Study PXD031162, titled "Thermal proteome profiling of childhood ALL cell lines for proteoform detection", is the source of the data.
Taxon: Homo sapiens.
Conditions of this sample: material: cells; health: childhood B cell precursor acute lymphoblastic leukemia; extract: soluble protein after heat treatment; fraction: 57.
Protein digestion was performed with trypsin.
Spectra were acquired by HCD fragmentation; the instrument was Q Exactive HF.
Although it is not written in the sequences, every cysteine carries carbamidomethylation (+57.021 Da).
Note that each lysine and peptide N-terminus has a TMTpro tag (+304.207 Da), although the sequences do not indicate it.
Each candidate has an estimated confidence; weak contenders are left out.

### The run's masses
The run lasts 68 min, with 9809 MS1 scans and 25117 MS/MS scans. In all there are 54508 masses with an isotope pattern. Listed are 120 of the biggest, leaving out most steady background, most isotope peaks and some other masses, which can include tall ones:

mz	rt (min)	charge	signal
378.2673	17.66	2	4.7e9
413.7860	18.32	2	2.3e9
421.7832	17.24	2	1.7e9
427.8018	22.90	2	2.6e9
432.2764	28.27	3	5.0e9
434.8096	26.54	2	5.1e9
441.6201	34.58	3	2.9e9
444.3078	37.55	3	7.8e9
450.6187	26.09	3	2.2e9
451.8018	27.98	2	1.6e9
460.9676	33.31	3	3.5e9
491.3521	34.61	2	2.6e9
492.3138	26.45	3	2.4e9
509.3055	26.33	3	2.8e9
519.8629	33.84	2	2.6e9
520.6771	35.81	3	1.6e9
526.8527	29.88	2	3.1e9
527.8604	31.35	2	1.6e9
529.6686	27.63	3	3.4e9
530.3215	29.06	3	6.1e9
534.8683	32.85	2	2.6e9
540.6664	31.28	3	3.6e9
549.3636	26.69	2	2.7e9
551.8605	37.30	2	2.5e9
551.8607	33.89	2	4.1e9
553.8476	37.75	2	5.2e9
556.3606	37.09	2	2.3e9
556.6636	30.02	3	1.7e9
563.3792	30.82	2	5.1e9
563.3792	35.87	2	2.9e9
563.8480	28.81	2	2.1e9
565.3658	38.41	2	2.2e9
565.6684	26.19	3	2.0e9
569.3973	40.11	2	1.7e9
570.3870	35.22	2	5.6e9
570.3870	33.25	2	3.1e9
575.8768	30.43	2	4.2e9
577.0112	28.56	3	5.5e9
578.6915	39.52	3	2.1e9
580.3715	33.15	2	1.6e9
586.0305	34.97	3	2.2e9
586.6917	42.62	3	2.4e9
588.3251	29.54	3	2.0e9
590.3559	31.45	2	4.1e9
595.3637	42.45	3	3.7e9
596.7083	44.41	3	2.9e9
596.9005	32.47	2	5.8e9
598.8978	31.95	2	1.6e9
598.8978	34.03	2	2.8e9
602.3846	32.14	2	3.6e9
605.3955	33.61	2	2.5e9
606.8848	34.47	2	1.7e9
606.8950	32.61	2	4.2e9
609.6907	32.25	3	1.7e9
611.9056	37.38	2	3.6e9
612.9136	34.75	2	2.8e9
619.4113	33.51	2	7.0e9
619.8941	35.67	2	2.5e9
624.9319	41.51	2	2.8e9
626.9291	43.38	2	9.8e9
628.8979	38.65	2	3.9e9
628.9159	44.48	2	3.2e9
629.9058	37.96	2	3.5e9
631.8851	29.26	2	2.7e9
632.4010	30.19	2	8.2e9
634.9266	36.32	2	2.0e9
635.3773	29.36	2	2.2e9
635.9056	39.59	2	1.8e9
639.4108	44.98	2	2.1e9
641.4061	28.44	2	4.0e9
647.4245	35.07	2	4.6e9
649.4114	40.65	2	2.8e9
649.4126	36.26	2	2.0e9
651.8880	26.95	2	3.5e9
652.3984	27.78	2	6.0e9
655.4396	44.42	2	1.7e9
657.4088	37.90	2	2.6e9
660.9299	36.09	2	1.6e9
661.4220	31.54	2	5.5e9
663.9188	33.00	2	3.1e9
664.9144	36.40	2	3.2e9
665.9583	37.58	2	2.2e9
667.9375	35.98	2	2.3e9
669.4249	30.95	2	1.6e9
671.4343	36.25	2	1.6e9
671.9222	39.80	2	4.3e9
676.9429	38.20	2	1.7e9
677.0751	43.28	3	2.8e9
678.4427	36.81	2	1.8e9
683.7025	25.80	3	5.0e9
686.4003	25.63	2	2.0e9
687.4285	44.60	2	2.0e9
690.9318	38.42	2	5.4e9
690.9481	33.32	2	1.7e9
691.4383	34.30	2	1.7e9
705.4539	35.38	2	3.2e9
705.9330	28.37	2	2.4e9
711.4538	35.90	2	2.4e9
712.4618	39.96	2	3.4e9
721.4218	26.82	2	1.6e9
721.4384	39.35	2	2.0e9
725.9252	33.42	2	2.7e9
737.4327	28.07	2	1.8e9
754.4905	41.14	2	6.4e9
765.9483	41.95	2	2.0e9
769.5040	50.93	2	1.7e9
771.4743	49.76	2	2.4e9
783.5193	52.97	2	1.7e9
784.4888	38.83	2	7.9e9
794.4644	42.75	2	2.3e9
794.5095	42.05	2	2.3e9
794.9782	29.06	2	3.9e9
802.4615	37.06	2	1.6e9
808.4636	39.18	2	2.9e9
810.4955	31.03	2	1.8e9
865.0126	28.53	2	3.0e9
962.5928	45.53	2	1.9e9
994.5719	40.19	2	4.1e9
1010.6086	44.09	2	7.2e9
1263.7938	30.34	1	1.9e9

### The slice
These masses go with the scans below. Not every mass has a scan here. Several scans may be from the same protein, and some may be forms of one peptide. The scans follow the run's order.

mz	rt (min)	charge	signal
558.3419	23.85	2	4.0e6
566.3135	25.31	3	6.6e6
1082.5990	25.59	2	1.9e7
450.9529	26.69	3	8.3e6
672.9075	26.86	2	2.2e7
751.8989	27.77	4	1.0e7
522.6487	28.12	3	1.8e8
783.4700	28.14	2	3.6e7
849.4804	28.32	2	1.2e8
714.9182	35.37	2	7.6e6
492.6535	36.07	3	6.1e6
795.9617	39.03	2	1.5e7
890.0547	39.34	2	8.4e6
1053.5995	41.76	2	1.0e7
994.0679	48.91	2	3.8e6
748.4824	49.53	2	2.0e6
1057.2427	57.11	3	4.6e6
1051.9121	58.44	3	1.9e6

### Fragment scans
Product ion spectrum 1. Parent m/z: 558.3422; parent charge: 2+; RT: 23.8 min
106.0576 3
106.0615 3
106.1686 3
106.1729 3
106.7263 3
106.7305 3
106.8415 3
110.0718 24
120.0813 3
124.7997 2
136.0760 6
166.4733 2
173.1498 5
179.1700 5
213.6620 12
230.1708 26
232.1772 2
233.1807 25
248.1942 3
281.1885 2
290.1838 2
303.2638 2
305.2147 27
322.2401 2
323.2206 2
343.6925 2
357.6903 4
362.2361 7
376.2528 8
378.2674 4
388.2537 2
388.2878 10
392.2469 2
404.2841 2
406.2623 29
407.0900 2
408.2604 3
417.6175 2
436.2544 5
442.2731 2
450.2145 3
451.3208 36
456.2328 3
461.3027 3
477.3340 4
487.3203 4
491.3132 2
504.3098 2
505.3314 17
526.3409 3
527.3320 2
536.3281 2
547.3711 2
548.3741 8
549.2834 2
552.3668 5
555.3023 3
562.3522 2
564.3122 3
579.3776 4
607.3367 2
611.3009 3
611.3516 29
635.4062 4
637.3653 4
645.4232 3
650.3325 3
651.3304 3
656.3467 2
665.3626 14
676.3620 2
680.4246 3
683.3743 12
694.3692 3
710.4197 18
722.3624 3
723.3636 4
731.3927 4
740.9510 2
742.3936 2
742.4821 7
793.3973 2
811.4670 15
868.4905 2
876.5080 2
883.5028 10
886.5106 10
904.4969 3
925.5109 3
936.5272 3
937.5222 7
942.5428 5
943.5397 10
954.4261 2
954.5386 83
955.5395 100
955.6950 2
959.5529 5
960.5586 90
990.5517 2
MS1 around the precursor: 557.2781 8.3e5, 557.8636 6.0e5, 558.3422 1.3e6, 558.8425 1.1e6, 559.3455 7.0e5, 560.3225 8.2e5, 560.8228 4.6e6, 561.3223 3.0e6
Annotation: no ion series assigned
Peptide call: unidentified

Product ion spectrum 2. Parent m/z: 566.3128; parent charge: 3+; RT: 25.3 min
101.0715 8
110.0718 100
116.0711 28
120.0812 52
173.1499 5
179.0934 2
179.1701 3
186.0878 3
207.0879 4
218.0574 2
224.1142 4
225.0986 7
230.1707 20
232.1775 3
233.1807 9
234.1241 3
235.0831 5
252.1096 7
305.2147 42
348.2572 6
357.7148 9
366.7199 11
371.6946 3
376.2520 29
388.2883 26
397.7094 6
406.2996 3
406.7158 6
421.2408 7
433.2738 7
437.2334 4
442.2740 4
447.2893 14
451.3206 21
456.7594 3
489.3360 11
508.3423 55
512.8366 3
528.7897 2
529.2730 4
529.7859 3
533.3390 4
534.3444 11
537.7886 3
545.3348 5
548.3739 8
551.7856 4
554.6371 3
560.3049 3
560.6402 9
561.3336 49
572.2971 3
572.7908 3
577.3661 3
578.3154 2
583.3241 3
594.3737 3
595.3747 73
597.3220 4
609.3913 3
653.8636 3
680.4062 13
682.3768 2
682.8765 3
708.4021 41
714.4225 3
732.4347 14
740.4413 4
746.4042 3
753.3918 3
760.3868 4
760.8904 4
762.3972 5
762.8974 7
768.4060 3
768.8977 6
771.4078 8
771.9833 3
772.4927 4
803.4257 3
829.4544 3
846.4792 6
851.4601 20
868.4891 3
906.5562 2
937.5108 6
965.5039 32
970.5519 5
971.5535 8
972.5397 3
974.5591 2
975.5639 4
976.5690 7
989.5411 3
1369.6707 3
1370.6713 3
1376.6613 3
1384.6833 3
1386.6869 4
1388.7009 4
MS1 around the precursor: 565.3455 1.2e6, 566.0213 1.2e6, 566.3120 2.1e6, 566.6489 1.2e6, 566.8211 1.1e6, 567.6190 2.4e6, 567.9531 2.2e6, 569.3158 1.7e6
Annotation: 110.07: immonium H | 120.08: immonium F | 186.09: internal AN | 207.09: internal HS-H2O | 224.11: internal NH-CO | 225.10: internal HS | 252.11: internal NH | 305.21: cleaved tag | 348.26: a1+ | 357.71: y4-H2O++ | 366.72: y4++ | 376.25: b1+ | 447.29: b2+ | 451.32: y1+ | 508.34: y2+ | 533.34: a3+ | 551.79: b7++ | 560.64: precursor-NH3+++ | 561.33: b3+ | 577.37: y3-H2O+ | 595.37: y3+ | 680.41: a4+ | 708.40: b4+ | 714.42: y4-H2O+ | 732.43: y4+ | 829.45: y5-NH3+ | 846.48: y5+ | 851.46: b5+ | 937.51: a6+ | 965.50: b6+ | 989.54: y6+
Peptide call: AANFE(me)NHSGK
Certainty: 0.90
Protein: Vinculin (VCL, P18206)

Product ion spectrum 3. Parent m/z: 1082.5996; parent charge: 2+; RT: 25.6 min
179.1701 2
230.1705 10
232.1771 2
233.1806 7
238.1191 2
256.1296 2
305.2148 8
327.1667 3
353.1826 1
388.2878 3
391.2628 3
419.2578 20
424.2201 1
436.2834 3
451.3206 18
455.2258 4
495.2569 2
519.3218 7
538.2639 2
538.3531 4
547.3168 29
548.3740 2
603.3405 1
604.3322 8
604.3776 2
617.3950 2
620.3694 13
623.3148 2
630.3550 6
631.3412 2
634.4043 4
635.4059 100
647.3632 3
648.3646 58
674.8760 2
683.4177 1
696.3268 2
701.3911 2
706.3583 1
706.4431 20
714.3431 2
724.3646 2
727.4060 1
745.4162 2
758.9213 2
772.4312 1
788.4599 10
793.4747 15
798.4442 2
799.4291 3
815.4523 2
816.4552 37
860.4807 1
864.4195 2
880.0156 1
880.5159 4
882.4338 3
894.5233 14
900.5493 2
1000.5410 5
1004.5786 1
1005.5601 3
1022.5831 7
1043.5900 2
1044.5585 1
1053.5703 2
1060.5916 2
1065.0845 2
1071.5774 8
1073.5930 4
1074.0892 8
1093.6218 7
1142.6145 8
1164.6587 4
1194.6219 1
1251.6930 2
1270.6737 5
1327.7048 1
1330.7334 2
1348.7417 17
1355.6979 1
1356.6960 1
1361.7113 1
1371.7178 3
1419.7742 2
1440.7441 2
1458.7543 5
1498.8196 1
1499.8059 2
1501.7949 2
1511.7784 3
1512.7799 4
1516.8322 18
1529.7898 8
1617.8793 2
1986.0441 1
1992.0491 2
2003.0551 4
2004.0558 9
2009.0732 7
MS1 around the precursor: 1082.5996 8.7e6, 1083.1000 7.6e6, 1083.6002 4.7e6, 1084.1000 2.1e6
Annotation: 238.12: internal APS-H2O | 256.13: internal APS | 305.21: cleaved tag | 327.17: internal QTP | 353.18: internal PAPS | 391.26: a1+ | 419.26: b1+ | 424.22: internal PAPSA | 451.32: y1+ | 455.23: internal PSAAQ | 495.26: internal PAPSAA | 519.32: a2+ | 538.35: y2+ | 547.32: b2+ | 617.40: y3-H2O+ | 620.37: a3+ | 630.36: b3-H2O+ | 631.34: b3-NH3+ | 635.41: y3+ | 648.36: b3+ | 674.88: y11++ | 701.39: y12-H2O++ | 706.44: y4+ | 727.41: b4-H2O+ | 745.42: b4+ | 758.92: y13++ | 788.46: a5+ | 793.47: y5+ | 798.44: b5-H2O+ | 799.43: b5-NH3+ | 816.46: b5+ | 894.52: y6+ | 1000.54: b7+ | 1004.58: y7-H2O+ | 1005.56: y7-NH3+ | 1022.58: y7+ | 1053.57: b8-H2O+ | 1071.58: b8+ | 1073.59: precursor-H2O++ | 1074.09: precursor-NH3++ | 1093.62: y8+ | 1142.61: b9+ | 1164.66: y9+ | 1251.69: y10+ | 1270.67: b10+ | 1330.73: y11-H2O+ | 1348.74: y11+ | 1371.72: b11+ | 1419.77: y12+ | 1440.74: b12-H2O+ | 1458.75: b12+ | 1498.82: y13-H2O+ | 1499.81: y13-NH3+ | 1501.79: a13+ | 1511.78: b13-H2O+ | 1512.78: b13-H2O+ isotope | 1516.83: y13+ | 1529.79: b13+ | 1617.88: y14+
Peptide call: NQTPAPSAAQTSAPSK
Certainty: 0.99
Protein: Disco-interacting protein 2 homolog B (DIP2B, Q9P265)

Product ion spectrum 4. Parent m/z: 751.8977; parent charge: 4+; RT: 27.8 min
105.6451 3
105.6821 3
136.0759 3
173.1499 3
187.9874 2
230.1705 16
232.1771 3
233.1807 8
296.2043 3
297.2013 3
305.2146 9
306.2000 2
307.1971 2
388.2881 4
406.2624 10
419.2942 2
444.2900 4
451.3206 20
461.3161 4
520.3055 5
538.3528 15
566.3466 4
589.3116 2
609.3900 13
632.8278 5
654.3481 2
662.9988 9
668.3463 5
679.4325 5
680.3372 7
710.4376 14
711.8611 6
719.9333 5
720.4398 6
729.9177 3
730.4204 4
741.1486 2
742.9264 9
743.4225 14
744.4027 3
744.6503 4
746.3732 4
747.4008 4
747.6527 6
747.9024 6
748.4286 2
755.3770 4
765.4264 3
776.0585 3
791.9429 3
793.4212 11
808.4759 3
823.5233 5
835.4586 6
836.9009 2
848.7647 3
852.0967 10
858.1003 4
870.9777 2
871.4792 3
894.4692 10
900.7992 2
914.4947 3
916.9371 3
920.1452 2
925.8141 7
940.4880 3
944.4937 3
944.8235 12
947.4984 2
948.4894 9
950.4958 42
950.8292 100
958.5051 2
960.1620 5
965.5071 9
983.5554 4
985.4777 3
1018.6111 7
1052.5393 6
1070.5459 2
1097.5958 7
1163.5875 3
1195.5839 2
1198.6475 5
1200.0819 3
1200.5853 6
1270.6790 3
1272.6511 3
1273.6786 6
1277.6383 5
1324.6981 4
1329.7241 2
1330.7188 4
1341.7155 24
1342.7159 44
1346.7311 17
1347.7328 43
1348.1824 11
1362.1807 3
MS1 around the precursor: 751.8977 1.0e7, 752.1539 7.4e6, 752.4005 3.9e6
Annotation: 136.08: immonium Y | 305.21: cleaved tag | 451.32: y1+ | 461.32: b1+ | 566.35: y2+ | 589.31: b9++ | 632.83: b10++ | 663.00: b17+++ | 668.35: b11++ | 679.43: y3+ | 711.86: b12++ | 746.37: b13-H2O++ | 747.40: precursor-H2O++++ | 747.65: precursor-NH3++++ | 747.90: precursor-NH3++++ isotope | 748.43: y10++ | 755.38: b13++ | 776.06: b20+++ | 791.94: y11++ | 808.48: y4+ | 835.46: y12++ | 848.76: y22+++ | 852.10: b22+++ | 870.98: y13++ | 871.48: y13++ isotope | 914.49: y14++ | 985.48: b17-NH3++ | 1018.61: y6+ | 1163.59: b20++ | 1272.65: y22++ | 1277.64: b22++
Peptide call: RPPSSSSSSSASSYTGRPIELDK
Certainty: 0.90
Protein: Serine/threonine-protein kinase D2 (PRKD2, Q9BZL6)

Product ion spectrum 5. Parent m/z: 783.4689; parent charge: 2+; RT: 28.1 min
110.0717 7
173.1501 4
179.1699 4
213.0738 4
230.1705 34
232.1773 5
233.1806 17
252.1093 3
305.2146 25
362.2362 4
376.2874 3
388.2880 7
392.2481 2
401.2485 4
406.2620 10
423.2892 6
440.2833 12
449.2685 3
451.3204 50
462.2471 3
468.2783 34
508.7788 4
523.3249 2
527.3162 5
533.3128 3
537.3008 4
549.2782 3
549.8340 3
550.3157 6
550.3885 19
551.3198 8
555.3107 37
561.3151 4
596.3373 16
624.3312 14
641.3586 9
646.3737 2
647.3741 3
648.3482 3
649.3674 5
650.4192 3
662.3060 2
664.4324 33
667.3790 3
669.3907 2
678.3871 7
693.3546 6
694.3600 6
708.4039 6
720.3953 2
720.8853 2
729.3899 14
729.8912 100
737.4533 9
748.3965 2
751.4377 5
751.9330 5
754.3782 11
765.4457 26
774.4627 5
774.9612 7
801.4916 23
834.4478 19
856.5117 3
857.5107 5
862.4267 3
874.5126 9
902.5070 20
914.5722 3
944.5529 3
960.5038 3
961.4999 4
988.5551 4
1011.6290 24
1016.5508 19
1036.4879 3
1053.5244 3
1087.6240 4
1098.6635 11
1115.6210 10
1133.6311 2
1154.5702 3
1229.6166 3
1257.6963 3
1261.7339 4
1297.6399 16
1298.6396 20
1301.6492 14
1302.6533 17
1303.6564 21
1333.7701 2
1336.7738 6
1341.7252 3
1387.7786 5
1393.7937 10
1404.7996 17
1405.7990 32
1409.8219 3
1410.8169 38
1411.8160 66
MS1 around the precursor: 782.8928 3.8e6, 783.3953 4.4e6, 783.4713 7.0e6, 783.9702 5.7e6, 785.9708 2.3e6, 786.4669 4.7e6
Annotation: 110.07: immonium H | 305.21: cleaved tag | 401.25: y4++ | 440.28: a1+ | 451.32: y1+ | 462.25: internal PLHN | 468.28: b1+ | 508.78: b6++ | 527.32: a2+ | 537.30: b2-H2O+ | 549.83: y7++ | 550.39: y2+ | 555.31: b2+ | 561.32: internal PLHNV | 664.43: y3+ | 737.45: a4+ | 765.45: b4+ | 774.46: precursor-H2O++ | 774.96: precursor-NH3++ | 801.49: y4+ | 874.51: a5+ | 902.51: b5+ | 914.57: y5+ | 988.56: a6+ | 1011.63: y6+ | 1016.55: b6+ | 1087.62: a7+ | 1098.66: y7+ | 1115.62: b7+
Peptide call: YSPLHNVK
Certainty: 0.99
Protein: Prolyl endopeptidase (PREP, P48147)

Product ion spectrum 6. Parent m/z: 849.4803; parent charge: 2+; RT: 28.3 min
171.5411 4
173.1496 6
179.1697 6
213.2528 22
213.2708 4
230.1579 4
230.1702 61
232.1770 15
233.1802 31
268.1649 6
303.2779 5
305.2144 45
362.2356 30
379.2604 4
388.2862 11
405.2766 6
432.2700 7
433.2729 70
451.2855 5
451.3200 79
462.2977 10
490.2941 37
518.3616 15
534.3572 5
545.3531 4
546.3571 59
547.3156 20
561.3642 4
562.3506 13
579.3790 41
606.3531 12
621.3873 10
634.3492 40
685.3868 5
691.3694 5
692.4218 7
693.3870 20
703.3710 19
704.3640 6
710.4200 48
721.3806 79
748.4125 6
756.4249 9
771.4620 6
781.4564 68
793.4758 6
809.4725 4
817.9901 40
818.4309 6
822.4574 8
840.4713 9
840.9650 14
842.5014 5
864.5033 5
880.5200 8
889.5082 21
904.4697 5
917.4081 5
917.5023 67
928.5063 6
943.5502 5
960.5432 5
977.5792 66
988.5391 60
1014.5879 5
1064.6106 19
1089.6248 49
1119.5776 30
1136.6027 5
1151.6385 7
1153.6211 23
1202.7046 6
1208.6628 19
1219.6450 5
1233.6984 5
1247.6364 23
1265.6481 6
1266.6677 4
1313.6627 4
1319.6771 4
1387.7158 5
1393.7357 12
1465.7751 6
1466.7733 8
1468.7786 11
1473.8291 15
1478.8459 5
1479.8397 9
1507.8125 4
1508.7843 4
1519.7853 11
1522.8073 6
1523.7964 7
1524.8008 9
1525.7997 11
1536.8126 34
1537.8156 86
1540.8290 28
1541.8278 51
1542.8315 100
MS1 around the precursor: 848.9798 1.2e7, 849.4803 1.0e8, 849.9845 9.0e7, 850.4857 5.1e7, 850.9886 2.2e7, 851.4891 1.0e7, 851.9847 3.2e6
Annotation: 268.16: internal PVA | 305.21: cleaved tag | 362.24: b1+ | 451.32: y1+ | 462.30: a2+ | 490.29: b2+ | 547.32: b3+ | 561.36: y2-H2O+ | 562.35: y2-NH3+ | 579.38: y2+ | 606.35: a4+ | 634.35: b4+ | 693.39: y3-NH3+ | 703.37: b5-H2O+ | 710.42: y3+ | 721.38: b5+ | 781.46: y4+ | 818.43: b6+ | 840.47: precursor-H2O++ | 840.97: precursor-NH3++ | 880.52: y5+ | 889.51: a7+ | 917.50: b7+ | 960.54: y6-NH3+ | 977.58: y6+ | 988.54: b8+ | 1064.61: y7+ | 1119.58: b9+ | 1151.64: y8+ | 1208.66: y9+ | 1219.65: a10+ | 1247.64: b10+
Peptide call: GQGSSPVAMQK
Certainty: 0.99
Protein: Vinculin (VCL, P18206)
Further peaks fit a co-eluting peptide: QIPQATASM(ox)K (2+), giving 546.36: b2+ | 685.39: y3+ | 756.42: y4+ | 842.50: b5+ | 928.51: y6+ | 943.55: b6+ | 1014.59: b7+ | 1153.62: y8+

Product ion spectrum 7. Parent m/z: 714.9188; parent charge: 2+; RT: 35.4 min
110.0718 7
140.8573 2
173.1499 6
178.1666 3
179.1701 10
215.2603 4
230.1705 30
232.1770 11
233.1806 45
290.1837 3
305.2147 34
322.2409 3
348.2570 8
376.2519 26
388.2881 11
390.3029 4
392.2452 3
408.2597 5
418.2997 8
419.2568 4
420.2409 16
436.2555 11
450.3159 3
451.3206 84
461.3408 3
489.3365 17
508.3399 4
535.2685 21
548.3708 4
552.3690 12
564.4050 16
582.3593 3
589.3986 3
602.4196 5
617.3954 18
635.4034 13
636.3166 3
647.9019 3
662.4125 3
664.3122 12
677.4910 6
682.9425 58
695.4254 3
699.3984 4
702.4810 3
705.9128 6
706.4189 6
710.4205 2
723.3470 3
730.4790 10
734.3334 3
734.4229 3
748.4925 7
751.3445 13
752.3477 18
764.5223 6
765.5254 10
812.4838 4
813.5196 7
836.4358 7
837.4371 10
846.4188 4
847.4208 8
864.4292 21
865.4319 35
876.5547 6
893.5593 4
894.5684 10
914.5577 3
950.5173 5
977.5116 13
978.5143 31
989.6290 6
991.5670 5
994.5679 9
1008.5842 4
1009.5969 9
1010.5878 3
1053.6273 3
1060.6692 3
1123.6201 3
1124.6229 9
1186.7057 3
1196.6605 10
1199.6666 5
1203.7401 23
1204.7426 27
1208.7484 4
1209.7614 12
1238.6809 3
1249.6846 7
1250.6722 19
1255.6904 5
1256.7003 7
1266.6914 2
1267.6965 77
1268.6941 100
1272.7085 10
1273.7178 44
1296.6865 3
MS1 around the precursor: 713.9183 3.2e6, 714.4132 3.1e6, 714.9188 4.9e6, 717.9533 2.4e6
Annotation: 305.21: cleaved tag | 392.25: a1+ | 420.24: b1+ | 451.32: y1+ | 535.27: b2+ | 564.41: y2+ | 636.32: a3+ | 664.31: b3+ | 677.49: y3+ | 723.35: a4+ | 751.34: b4+ | 752.35: b4+ isotope | 764.52: y4+ | 765.53: y4+ isotope | 836.44: a5+ | 837.44: a5+ isotope | 846.42: b5-H2O+ | 847.42: b5-H2O+ isotope | 864.43: b5+ | 865.43: b5+ isotope | 893.56: y5+ | 894.57: y5+ isotope | 977.51: b6+ | 978.51: b6+ isotope | 991.57: y6-NH3+ | 1008.58: y6+
Peptide call: DDESLIK isolated at M+1
Certainty: 0.99
Protein: Rho GDP-dissociation inhibitor 2 (ARHGDIB, P52566)

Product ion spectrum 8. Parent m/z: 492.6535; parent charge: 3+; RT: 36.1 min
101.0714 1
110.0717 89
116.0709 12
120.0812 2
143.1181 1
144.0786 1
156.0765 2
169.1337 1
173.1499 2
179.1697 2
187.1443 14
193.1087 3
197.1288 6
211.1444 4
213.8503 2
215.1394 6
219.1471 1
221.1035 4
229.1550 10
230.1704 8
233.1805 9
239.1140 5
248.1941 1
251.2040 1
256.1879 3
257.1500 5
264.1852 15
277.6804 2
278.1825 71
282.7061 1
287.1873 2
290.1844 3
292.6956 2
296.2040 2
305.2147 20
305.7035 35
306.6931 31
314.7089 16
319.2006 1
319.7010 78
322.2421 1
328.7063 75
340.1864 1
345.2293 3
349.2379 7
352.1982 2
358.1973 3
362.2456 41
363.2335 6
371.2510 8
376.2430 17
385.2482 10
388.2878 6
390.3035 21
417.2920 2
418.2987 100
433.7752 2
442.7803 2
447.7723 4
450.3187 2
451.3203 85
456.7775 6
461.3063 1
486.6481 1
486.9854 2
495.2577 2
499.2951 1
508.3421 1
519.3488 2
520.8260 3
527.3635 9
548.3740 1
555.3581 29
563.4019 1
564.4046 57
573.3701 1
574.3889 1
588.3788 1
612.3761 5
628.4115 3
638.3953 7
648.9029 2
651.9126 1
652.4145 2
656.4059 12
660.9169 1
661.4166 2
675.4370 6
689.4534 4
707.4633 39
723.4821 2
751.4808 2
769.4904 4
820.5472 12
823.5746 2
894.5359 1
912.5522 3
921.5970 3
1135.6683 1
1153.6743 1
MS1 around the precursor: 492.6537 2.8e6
Annotation: 110.07: immonium H | 187.14: internal TL-CO | 197.13: internal TL-H2O | 215.14: internal TL | 221.10: internal HT-H2O | 229.16: internal LE(me)-CO | 239.11: internal HT | 257.15: internal LE(me) | 278.18: b2++ | 282.71: y2++ | 305.21: cleaved tag | 319.70: b3-H2O++ | 328.71: b3++ | 340.19: internal TLE(me)-H2O | 345.23: y3-H2O++ | 352.20: internal HTL | 358.20: internal TLE(me) | 376.24: b4-H2O++ | 385.25: b4++ | 390.30: a1+ | 418.30: b1+ | 447.77: b5-H2O++ | 451.32: y1+ | 456.78: b5++ | 461.31: y5++ | 486.65: precursor-H2O+++ | 486.99: precursor-H2O+++ isotope | 495.26: internal HTLE(me) | 520.83: y6-H2O++ | 527.36: a2+ | 555.36: b2+ | 564.40: y2+ | 628.41: a3+ | 638.40: b3-H2O+ | 656.41: b3+ | 689.45: y3-H2O+ | 707.46: y3+ | 751.48: b4-H2O+ | 769.49: b4+ | 820.55: y4+ | 894.54: b5-H2O+ | 912.55: b5+ | 921.60: y5+
Peptide call: IHTLE(me)LK
Certainty: 0.90
Protein: Cell cycle and apoptosis regulator protein 2 (CCAR2, Q8N163)

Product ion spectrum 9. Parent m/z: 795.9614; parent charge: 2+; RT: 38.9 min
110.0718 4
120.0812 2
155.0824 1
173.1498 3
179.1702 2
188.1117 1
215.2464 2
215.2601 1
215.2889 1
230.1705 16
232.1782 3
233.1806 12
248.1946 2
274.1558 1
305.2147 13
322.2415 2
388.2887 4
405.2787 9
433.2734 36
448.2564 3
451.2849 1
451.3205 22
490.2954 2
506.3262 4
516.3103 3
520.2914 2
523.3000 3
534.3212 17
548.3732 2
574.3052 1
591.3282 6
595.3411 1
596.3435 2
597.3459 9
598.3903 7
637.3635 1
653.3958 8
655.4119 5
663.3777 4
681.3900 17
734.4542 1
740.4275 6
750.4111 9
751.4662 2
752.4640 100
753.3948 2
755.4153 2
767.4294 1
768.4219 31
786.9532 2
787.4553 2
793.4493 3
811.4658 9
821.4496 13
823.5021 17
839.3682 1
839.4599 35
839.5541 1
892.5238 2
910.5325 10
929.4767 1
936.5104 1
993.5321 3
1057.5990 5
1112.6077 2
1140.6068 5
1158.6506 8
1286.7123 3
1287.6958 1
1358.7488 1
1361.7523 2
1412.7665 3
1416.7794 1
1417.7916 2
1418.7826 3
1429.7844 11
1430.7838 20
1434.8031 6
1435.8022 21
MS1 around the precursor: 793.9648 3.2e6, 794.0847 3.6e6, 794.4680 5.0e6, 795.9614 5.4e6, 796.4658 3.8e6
Annotation: 120.08: immonium F | 155.08: internal PG | 305.21: cleaved tag | 405.28: a1+ | 433.27: b1+ | 451.32: y1+ | 506.33: a2+ | 516.31: b2-H2O+ | 534.32: b2+ | 598.39: y2+ | 653.40: a3+ | 655.41: y3+ | 663.38: b3-H2O+ | 681.39: b3+ | 734.45: y4-H2O+ | 740.43: a4+ | 750.41: b4-H2O+ | 752.46: y4+ | 768.42: b4+ | 786.95: precursor-H2O++ | 787.46: precursor-NH3++ | 811.47: a5+ | 821.45: b5-H2O+ | 823.50: y5+ | 839.46: b5+ | 892.52: y6-H2O+ | 910.53: y6+ | 936.51: b6+ | 993.53: b7+ | 1057.60: y7+ | 1112.61: a8+ | 1140.61: b8+ | 1158.65: y8+
Peptide call: QTFSAPGFK
Certainty: 0.99
Protein: Autophagy-related protein 16-1 (ATG16L1, Q676U5)

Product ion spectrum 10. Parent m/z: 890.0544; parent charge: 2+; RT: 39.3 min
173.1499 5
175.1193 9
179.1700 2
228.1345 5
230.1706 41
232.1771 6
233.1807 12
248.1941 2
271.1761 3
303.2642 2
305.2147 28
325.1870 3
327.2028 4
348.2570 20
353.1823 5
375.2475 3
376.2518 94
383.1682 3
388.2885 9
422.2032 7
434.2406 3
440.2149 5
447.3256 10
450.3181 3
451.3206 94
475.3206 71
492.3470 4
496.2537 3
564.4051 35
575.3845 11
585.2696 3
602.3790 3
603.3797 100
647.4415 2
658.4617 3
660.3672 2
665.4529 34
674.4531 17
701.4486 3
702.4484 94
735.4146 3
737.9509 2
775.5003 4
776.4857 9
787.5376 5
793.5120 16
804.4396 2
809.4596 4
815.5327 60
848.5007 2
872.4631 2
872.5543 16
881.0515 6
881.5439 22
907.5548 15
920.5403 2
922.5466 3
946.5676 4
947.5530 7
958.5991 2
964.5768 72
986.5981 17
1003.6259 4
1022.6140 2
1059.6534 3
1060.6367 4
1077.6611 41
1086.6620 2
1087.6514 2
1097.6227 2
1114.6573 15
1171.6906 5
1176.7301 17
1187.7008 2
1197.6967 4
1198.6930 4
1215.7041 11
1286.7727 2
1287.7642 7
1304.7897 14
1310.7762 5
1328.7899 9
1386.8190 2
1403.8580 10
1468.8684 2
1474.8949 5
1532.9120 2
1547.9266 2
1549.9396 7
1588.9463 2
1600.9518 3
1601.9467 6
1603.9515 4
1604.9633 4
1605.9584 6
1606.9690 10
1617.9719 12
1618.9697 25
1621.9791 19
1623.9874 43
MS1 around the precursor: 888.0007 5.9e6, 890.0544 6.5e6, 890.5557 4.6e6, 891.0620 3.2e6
Annotation: 228.13: internal VQ | 305.21: cleaved tag | 327.20: internal VQV | 348.26: a1+ | 376.25: b1+ | 447.33: a2+ | 451.32: y1+ | 475.32: b2+ | 564.41: y2+ | 575.38: a3+ | 603.38: b3+ | 647.44: y3-H2O+ | 665.45: y3+ | 674.45: a4+ | 702.45: b4+ | 775.50: y4-H2O+ | 776.49: y4-NH3+ | 787.54: a5+ | 793.51: y4+ | 815.53: b5+ | 872.55: b6+ | 881.05: precursor-H2O++ | 881.54: precursor-NH3++ | 907.55: y5+ | 946.57: y6-H2O+ | 947.55: y6-NH3+ | 958.60: a7+ | 964.58: y6+ | 986.60: b7+ | 1059.65: y7-H2O+ | 1060.64: y7-NH3+ | 1077.66: y7+ | 1086.66: a8+ | 1097.62: b8-NH3+ | 1114.66: b8+ | 1176.73: y8+ | 1197.70: b9-H2O+ | 1198.69: b9-H2O+ isotope | 1215.70: b9+ | 1286.77: y9-H2O+ | 1287.76: y9-NH3+ | 1304.79: y9+ | 1310.78: b10-H2O+ | 1328.79: b10+ | 1386.82: y10-NH3+ | 1403.86: y10+
Peptide call: AVQVIGNQTLK
Certainty: 0.99
Protein: Terminal uridylyltransferase 4 (TUT4, Q5TAX3)

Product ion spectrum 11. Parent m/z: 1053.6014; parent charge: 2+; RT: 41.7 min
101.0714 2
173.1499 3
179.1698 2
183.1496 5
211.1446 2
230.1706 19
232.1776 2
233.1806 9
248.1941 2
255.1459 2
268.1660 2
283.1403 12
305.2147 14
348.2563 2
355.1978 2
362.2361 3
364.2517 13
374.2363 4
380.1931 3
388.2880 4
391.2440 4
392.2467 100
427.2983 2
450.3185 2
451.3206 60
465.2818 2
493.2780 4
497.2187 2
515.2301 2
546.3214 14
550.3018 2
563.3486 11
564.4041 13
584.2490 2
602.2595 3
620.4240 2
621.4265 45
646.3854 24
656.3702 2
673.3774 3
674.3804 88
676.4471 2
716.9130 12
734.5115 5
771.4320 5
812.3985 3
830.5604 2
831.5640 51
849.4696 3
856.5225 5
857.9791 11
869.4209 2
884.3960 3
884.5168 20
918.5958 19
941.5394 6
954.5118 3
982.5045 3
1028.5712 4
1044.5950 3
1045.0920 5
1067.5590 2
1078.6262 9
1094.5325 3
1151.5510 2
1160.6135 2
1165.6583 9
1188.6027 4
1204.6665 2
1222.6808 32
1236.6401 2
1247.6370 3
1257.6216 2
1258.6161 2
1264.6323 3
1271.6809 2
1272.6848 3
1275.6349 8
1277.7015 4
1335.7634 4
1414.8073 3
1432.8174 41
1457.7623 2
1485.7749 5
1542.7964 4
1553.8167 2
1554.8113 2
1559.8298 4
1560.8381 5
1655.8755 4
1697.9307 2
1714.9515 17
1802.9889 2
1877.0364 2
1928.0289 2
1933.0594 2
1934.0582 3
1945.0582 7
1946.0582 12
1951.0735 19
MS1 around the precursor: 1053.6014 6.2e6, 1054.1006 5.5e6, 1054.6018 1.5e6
Annotation: 101.07: immonium Q | 183.15: internal PI-CO | 211.14: internal PI | 268.17: internal PIG | 283.14: internal PGQ | 305.21: cleaved tag | 355.20: internal PIGS | 364.25: a1+ | 380.19: internal PGQP | 392.25: b1+ | 451.32: y1+ | 493.28: internal PGQPI | 515.23: internal PIGSC | 546.32: b3+ | 550.30: internal PGQPIG | 564.40: y2+ | 602.26: internal PIGSCS | 621.43: y3+ | 646.39: a4+ | 656.37: b4-H2O+ | 674.38: b4+ | 716.91: y11++ | 734.51: y4+ | 771.43: b5+ | 831.56: y5+ | 849.47: y14-NH3++ | 856.52: a6+ | 857.98: y14++ | 884.52: b6+ | 918.60: y6+ | 941.54: b7+ | 1028.57: b8+ | 1044.60: precursor-H2O++ | 1045.09: precursor-NH3++ | 1078.63: y7+ | 1160.61: a9+ | 1165.66: y8+ | 1188.60: b9+ | 1204.67: y9-H2O+ | 1222.68: y9+ | 1247.64: a10+ | 1257.62: b10-H2O+ | 1258.62: b10-NH3+ | 1275.63: b10+ | 1335.76: y10+ | 1414.81: y11-H2O+ | 1432.82: y11+ | 1485.77: b12+ | 1542.80: b13+ | 1655.88: b14+ | 1697.93: y14-NH3+ | 1714.95: y14+
Peptide call: SPGQPIGSCSPLGLK
Certainty: 0.99
Protein: tRNA (guanosine(18)-2'-O)-methyltransferase TARBP1 (TARBP1, Q13395)

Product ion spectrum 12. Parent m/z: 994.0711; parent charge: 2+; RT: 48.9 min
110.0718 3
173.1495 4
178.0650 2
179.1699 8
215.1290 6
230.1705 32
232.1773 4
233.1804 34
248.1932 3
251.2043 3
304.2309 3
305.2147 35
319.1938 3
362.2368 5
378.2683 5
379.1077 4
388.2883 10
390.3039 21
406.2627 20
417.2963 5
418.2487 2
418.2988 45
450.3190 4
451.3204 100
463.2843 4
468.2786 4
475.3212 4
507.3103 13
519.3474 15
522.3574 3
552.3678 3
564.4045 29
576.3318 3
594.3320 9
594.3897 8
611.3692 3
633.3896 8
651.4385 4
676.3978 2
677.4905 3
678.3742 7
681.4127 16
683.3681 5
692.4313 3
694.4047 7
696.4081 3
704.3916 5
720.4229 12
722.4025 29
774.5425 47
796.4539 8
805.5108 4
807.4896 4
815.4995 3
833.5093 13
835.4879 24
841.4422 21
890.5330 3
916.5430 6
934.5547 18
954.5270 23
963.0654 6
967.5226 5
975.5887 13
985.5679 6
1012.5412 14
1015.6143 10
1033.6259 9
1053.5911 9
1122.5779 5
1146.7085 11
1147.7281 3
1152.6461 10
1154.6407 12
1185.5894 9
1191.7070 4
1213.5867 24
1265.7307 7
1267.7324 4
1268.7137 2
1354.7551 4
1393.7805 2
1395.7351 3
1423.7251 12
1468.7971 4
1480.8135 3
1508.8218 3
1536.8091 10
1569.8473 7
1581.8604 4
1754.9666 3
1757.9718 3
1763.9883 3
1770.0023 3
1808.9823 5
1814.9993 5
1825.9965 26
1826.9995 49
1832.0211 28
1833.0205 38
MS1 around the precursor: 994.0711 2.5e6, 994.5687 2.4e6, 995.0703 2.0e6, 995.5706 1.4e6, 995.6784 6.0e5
Annotation: 305.21: cleaved tag | 390.30: a1+ | 418.30: b1+ | 451.32: y1+ | 519.35: b2+ | 633.39: b3+ | 681.41: y3+ | 692.43: a4+ | 720.42: b4+ | 805.51: a5+ | 815.50: b5-H2O+ | 833.51: b5+ | 841.44: y4+ | 916.54: b6-H2O+ | 934.55: b6+ | 954.53: y5+ | 985.57: precursor-NH3++ | 1015.61: b7-H2O+ | 1033.63: b7+ | 1053.59: y6+ | 1146.71: b8+ | 1154.64: y7+ | 1267.73: y8+ | 1354.76: y9+ | 1393.78: b10+ | 1468.80: y10+ | 1536.81: b11+ | 1569.85: y11+
Peptide call: ITNSLTVLCSE(me)K
Certainty: 0.90
Protein: Eukaryotic translation initiation factor 3 subunit J (EIF3J, O75822)

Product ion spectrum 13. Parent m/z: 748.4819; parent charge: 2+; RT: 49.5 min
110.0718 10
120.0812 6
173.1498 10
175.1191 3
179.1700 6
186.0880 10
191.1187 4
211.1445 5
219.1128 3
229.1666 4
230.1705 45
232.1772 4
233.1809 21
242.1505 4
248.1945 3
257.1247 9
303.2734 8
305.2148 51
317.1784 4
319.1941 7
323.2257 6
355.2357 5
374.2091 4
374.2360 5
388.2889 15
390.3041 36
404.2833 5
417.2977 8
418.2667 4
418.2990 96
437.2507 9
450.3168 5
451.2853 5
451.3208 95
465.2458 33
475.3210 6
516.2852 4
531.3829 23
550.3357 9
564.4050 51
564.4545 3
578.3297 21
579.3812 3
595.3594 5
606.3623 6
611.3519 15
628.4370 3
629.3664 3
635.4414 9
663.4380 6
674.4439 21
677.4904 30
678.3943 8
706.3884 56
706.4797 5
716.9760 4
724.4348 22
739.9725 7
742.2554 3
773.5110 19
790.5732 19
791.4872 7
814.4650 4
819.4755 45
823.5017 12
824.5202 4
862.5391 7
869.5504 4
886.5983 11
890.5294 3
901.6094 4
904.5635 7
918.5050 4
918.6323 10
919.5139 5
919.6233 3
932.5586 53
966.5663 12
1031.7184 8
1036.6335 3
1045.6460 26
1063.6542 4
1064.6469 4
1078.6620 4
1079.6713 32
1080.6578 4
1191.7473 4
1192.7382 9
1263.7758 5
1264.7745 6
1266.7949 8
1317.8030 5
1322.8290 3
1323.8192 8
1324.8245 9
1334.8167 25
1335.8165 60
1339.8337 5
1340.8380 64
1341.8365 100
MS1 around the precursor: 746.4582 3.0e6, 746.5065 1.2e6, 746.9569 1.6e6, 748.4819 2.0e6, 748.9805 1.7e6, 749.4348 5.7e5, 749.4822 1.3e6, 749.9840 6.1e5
Annotation: 305.21: cleaved tag | 355.24: internal LQL | 437.25: a1+ | 451.32: y1+ | 465.25: b1+ | 550.34: a2+ | 564.41: y2+ | 578.33: b2+ | 677.49: y3+ | 678.39: a3+ | 706.39: b3+ | 739.97: precursor-NH3++ | 790.57: y4+ | 819.48: b4+ | 901.61: y5-NH3+ | 904.56: a5+ | 918.63: y5+ | 932.56: b5+ | 1031.72: y6+ | 1045.65: b6+
Peptide call: CLQLLLK
Certainty: 0.98
Protein: tRNA (guanosine(18)-2'-O)-methyltransferase TARBP1 (TARBP1, Q13395)

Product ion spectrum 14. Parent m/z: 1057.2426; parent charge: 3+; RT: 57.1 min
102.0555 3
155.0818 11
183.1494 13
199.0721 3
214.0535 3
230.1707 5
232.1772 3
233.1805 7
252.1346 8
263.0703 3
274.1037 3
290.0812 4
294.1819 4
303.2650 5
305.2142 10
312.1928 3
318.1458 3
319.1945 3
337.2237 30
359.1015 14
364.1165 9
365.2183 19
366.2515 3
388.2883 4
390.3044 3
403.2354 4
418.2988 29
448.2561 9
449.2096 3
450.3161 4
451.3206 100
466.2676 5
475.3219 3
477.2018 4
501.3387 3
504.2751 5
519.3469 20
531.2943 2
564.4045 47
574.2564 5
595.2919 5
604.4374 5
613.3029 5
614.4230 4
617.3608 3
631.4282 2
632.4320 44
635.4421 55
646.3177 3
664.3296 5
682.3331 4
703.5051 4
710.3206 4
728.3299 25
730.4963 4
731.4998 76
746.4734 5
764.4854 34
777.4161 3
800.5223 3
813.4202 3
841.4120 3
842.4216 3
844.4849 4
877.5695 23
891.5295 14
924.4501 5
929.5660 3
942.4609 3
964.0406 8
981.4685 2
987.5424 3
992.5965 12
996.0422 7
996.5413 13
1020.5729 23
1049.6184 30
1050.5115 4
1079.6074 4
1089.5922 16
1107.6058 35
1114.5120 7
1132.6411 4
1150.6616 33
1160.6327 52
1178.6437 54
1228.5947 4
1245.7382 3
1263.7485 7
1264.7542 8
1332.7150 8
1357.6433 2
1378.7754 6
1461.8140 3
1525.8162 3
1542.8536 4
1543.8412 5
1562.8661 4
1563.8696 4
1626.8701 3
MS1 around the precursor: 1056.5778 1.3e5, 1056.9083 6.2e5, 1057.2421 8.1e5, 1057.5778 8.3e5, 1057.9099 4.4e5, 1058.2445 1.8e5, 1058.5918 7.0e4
Annotation: 102.06: immonium E | 155.08: internal PG | 252.13: internal PGP | 263.07: internal M(ox)D | 274.10: internal TGD | 290.08: internal CE | 294.18: internal PIT-H2O | 305.21: cleaved tag | 312.19: internal PIT | 364.12: internal TM(ox)D | 365.22: internal PGPI | 390.30: a1+ | 418.30: b1+ | 451.32: y1+ | 466.27: internal PGPIT | 477.20: internal ITM(ox)D | 501.34: b2-H2O+ | 519.35: b2+ | 564.40: y2+ | 574.26: internal PITM(ox)D | 604.44: a3+ | 613.30: internal PGPITM(ox) | 614.42: b3-H2O+ | 632.43: b3+ | 635.44: y3+ | 703.51: a4+ | 731.50: b4+ | 746.47: y4-H2O+ | 764.49: y4+ | 877.57: y5+ | 891.53: b5+ | 964.04: y16-CH4SO++ | 992.60: y6+ | 996.04: y16++ | 996.54: y16++ isotope | 1020.57: b6+ | 1049.62: y7+ | 1079.61: a7+ | 1089.59: b7-H2O+ | 1107.61: b7+ | 1150.66: y8+ | 1160.63: b8-H2O+ | 1178.64: b8+ | 1245.74: y9-H2O+ | 1263.75: y9+ | 1264.75: y9+ isotope | 1332.72: b10+ | 1378.78: y10+ | 1461.81: y11-CH4SO+ | 1525.82: y11+ | 1542.85: b12+ | 1562.87: y12-CH4SO+ | 1563.87: y12-CH4SO+ isotope | 1626.87: y12+
Peptide call: LTLVCESAPGPITM(ox)DLTGDLEALK isolated at M+1
Certainty: 0.99
Protein: Rho GDP-dissociation inhibitor 2 (ARHGDIB, P52566)

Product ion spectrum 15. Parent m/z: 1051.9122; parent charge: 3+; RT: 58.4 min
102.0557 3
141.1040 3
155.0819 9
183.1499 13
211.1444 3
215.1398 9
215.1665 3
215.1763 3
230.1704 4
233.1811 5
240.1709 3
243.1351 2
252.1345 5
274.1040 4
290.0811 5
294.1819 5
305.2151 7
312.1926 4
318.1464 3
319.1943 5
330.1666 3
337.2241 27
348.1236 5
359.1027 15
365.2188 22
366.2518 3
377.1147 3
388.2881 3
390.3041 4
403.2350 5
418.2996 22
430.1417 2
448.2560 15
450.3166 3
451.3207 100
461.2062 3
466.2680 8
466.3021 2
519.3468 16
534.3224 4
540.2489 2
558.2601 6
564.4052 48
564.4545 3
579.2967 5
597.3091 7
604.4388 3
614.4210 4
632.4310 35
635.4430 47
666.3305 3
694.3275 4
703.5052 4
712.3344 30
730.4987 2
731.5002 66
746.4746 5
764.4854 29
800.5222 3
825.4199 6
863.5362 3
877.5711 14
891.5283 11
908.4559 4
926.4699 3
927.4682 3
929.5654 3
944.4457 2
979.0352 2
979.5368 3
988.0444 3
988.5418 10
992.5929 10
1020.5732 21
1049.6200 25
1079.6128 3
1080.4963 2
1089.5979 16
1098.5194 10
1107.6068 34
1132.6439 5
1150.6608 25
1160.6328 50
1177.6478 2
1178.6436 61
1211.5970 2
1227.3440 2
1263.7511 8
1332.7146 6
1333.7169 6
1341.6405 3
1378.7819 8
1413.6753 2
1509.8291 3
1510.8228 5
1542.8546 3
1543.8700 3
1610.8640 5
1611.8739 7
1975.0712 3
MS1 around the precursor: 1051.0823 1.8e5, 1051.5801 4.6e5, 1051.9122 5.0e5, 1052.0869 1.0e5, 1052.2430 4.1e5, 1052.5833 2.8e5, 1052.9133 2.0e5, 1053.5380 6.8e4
Annotation: 102.06: immonium E | 155.08: internal PG | 183.15: internal PI-CO | 211.14: internal PI | 215.14: internal TL | 243.14: internal LE | 252.13: internal PGP | 274.10: internal TGD | 290.08: internal CE | 294.18: internal PIT-H2O | 305.22: cleaved tag | 312.19: internal PIT | 330.17: internal DLT | 348.12: internal TMD | 359.10: internal CES-H2O | 365.22: internal PGPI | 377.11: internal CES | 390.30: a1+ | 418.30: b1+ | 451.32: y1+ | 461.21: internal ITMD | 466.27: internal PGPIT | 519.35: b2+ | 558.26: internal PITMD | 564.41: y2+ | 597.31: internal PGPITM | 604.44: a3+ | 614.42: b3-H2O+ | 632.43: b3+ | 635.44: y3+ | 703.51: a4+ | 731.50: b4+ | 746.47: y4-H2O+ | 764.49: y4+ | 863.54: a5+ | 877.57: y5+ | 891.53: b5+ | 979.04: y16-H2O++ | 979.54: y16-NH3++ | 988.04: y16++ | 988.54: y16++ isotope | 992.59: y6+ | 1020.57: b6+ | 1049.62: y7+ | 1079.61: a7+ | 1089.60: b7-H2O+ | 1107.61: b7+ | 1150.66: y8+ | 1160.63: b8-H2O+ | 1178.64: b8+ | 1263.75: y9+ | 1332.71: b10+ | 1333.72: b10+ isotope | 1378.78: y10+ | 1509.83: y11+ | 1510.82: y11+ isotope | 1542.85: b12+ | 1543.87: b12+ isotope | 1610.86: y12+ | 1611.87: y12+ isotope | 1975.07: y16+
Peptide call: LTLVCESAPGPITMDLTGDLEALK isolated at M+1
Certainty: 0.99
Protein: Rho GDP-dissociation inhibitor 2 (ARHGDIB, P52566)

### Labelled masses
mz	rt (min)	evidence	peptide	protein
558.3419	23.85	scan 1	not assigned	-
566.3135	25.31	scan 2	AANFE(me)NHSGK	VCL
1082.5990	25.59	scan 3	NQTPAPSAAQTSAPSK	DIP2B
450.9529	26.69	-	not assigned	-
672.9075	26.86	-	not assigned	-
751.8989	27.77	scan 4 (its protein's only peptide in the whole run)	RPPSSSSSSSASSYTGRPIELDK	PRKD2 (rests on one peptide)
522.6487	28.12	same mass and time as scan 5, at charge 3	YSPLHNVK	PREP
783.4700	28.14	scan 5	YSPLHNVK	PREP
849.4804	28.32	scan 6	GQGSSPVAMQK	VCL
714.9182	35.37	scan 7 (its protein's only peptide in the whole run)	DDESLIK isolated at M+1	ARHGDIB (rests on one peptide)
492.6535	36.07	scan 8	IHTLE(me)LK	CCAR2
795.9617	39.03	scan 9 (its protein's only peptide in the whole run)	QTFSAPGFK	ATG16L1 (rests on one peptide)
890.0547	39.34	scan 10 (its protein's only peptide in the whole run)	AVQVIGNQTLK	TUT4 (rests on one peptide)
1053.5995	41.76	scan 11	SPGQPIGSCSPLGLK	TARBP1
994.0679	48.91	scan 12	ITNSLTVLCSE(me)K	EIF3J
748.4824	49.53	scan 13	CLQLLLK	TARBP1
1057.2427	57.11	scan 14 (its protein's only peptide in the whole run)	LTLVCESAPGPITM(ox)DLTGDLEALK isolated at M+1	ARHGDIB (rests on one peptide)
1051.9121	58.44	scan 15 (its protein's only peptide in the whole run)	LTLVCESAPGPITMDLTGDLEALK isolated at M+1	ARHGDIB (rests on one peptide)

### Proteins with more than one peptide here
- Scans 2 and 6: 2 peptides of Vinculin (VCL, P18206). These scans cover residues 342-352 and 630-639 of its 1134 residues.
- Scans 7, 14 and 15: 2 peptides of Rho GDP-dissociation inhibitor 2 (ARHGDIB, P52566). These scans cover residues 41-47 and 72-95 of its 201 residues.
- Scans 11 and 13: 2 peptides of tRNA (guanosine(18)-2'-O)-methyltransferase TARBP1 (TARBP1, Q13395). These scans cover residues 435-449 and 691-697 of its 1621 residues.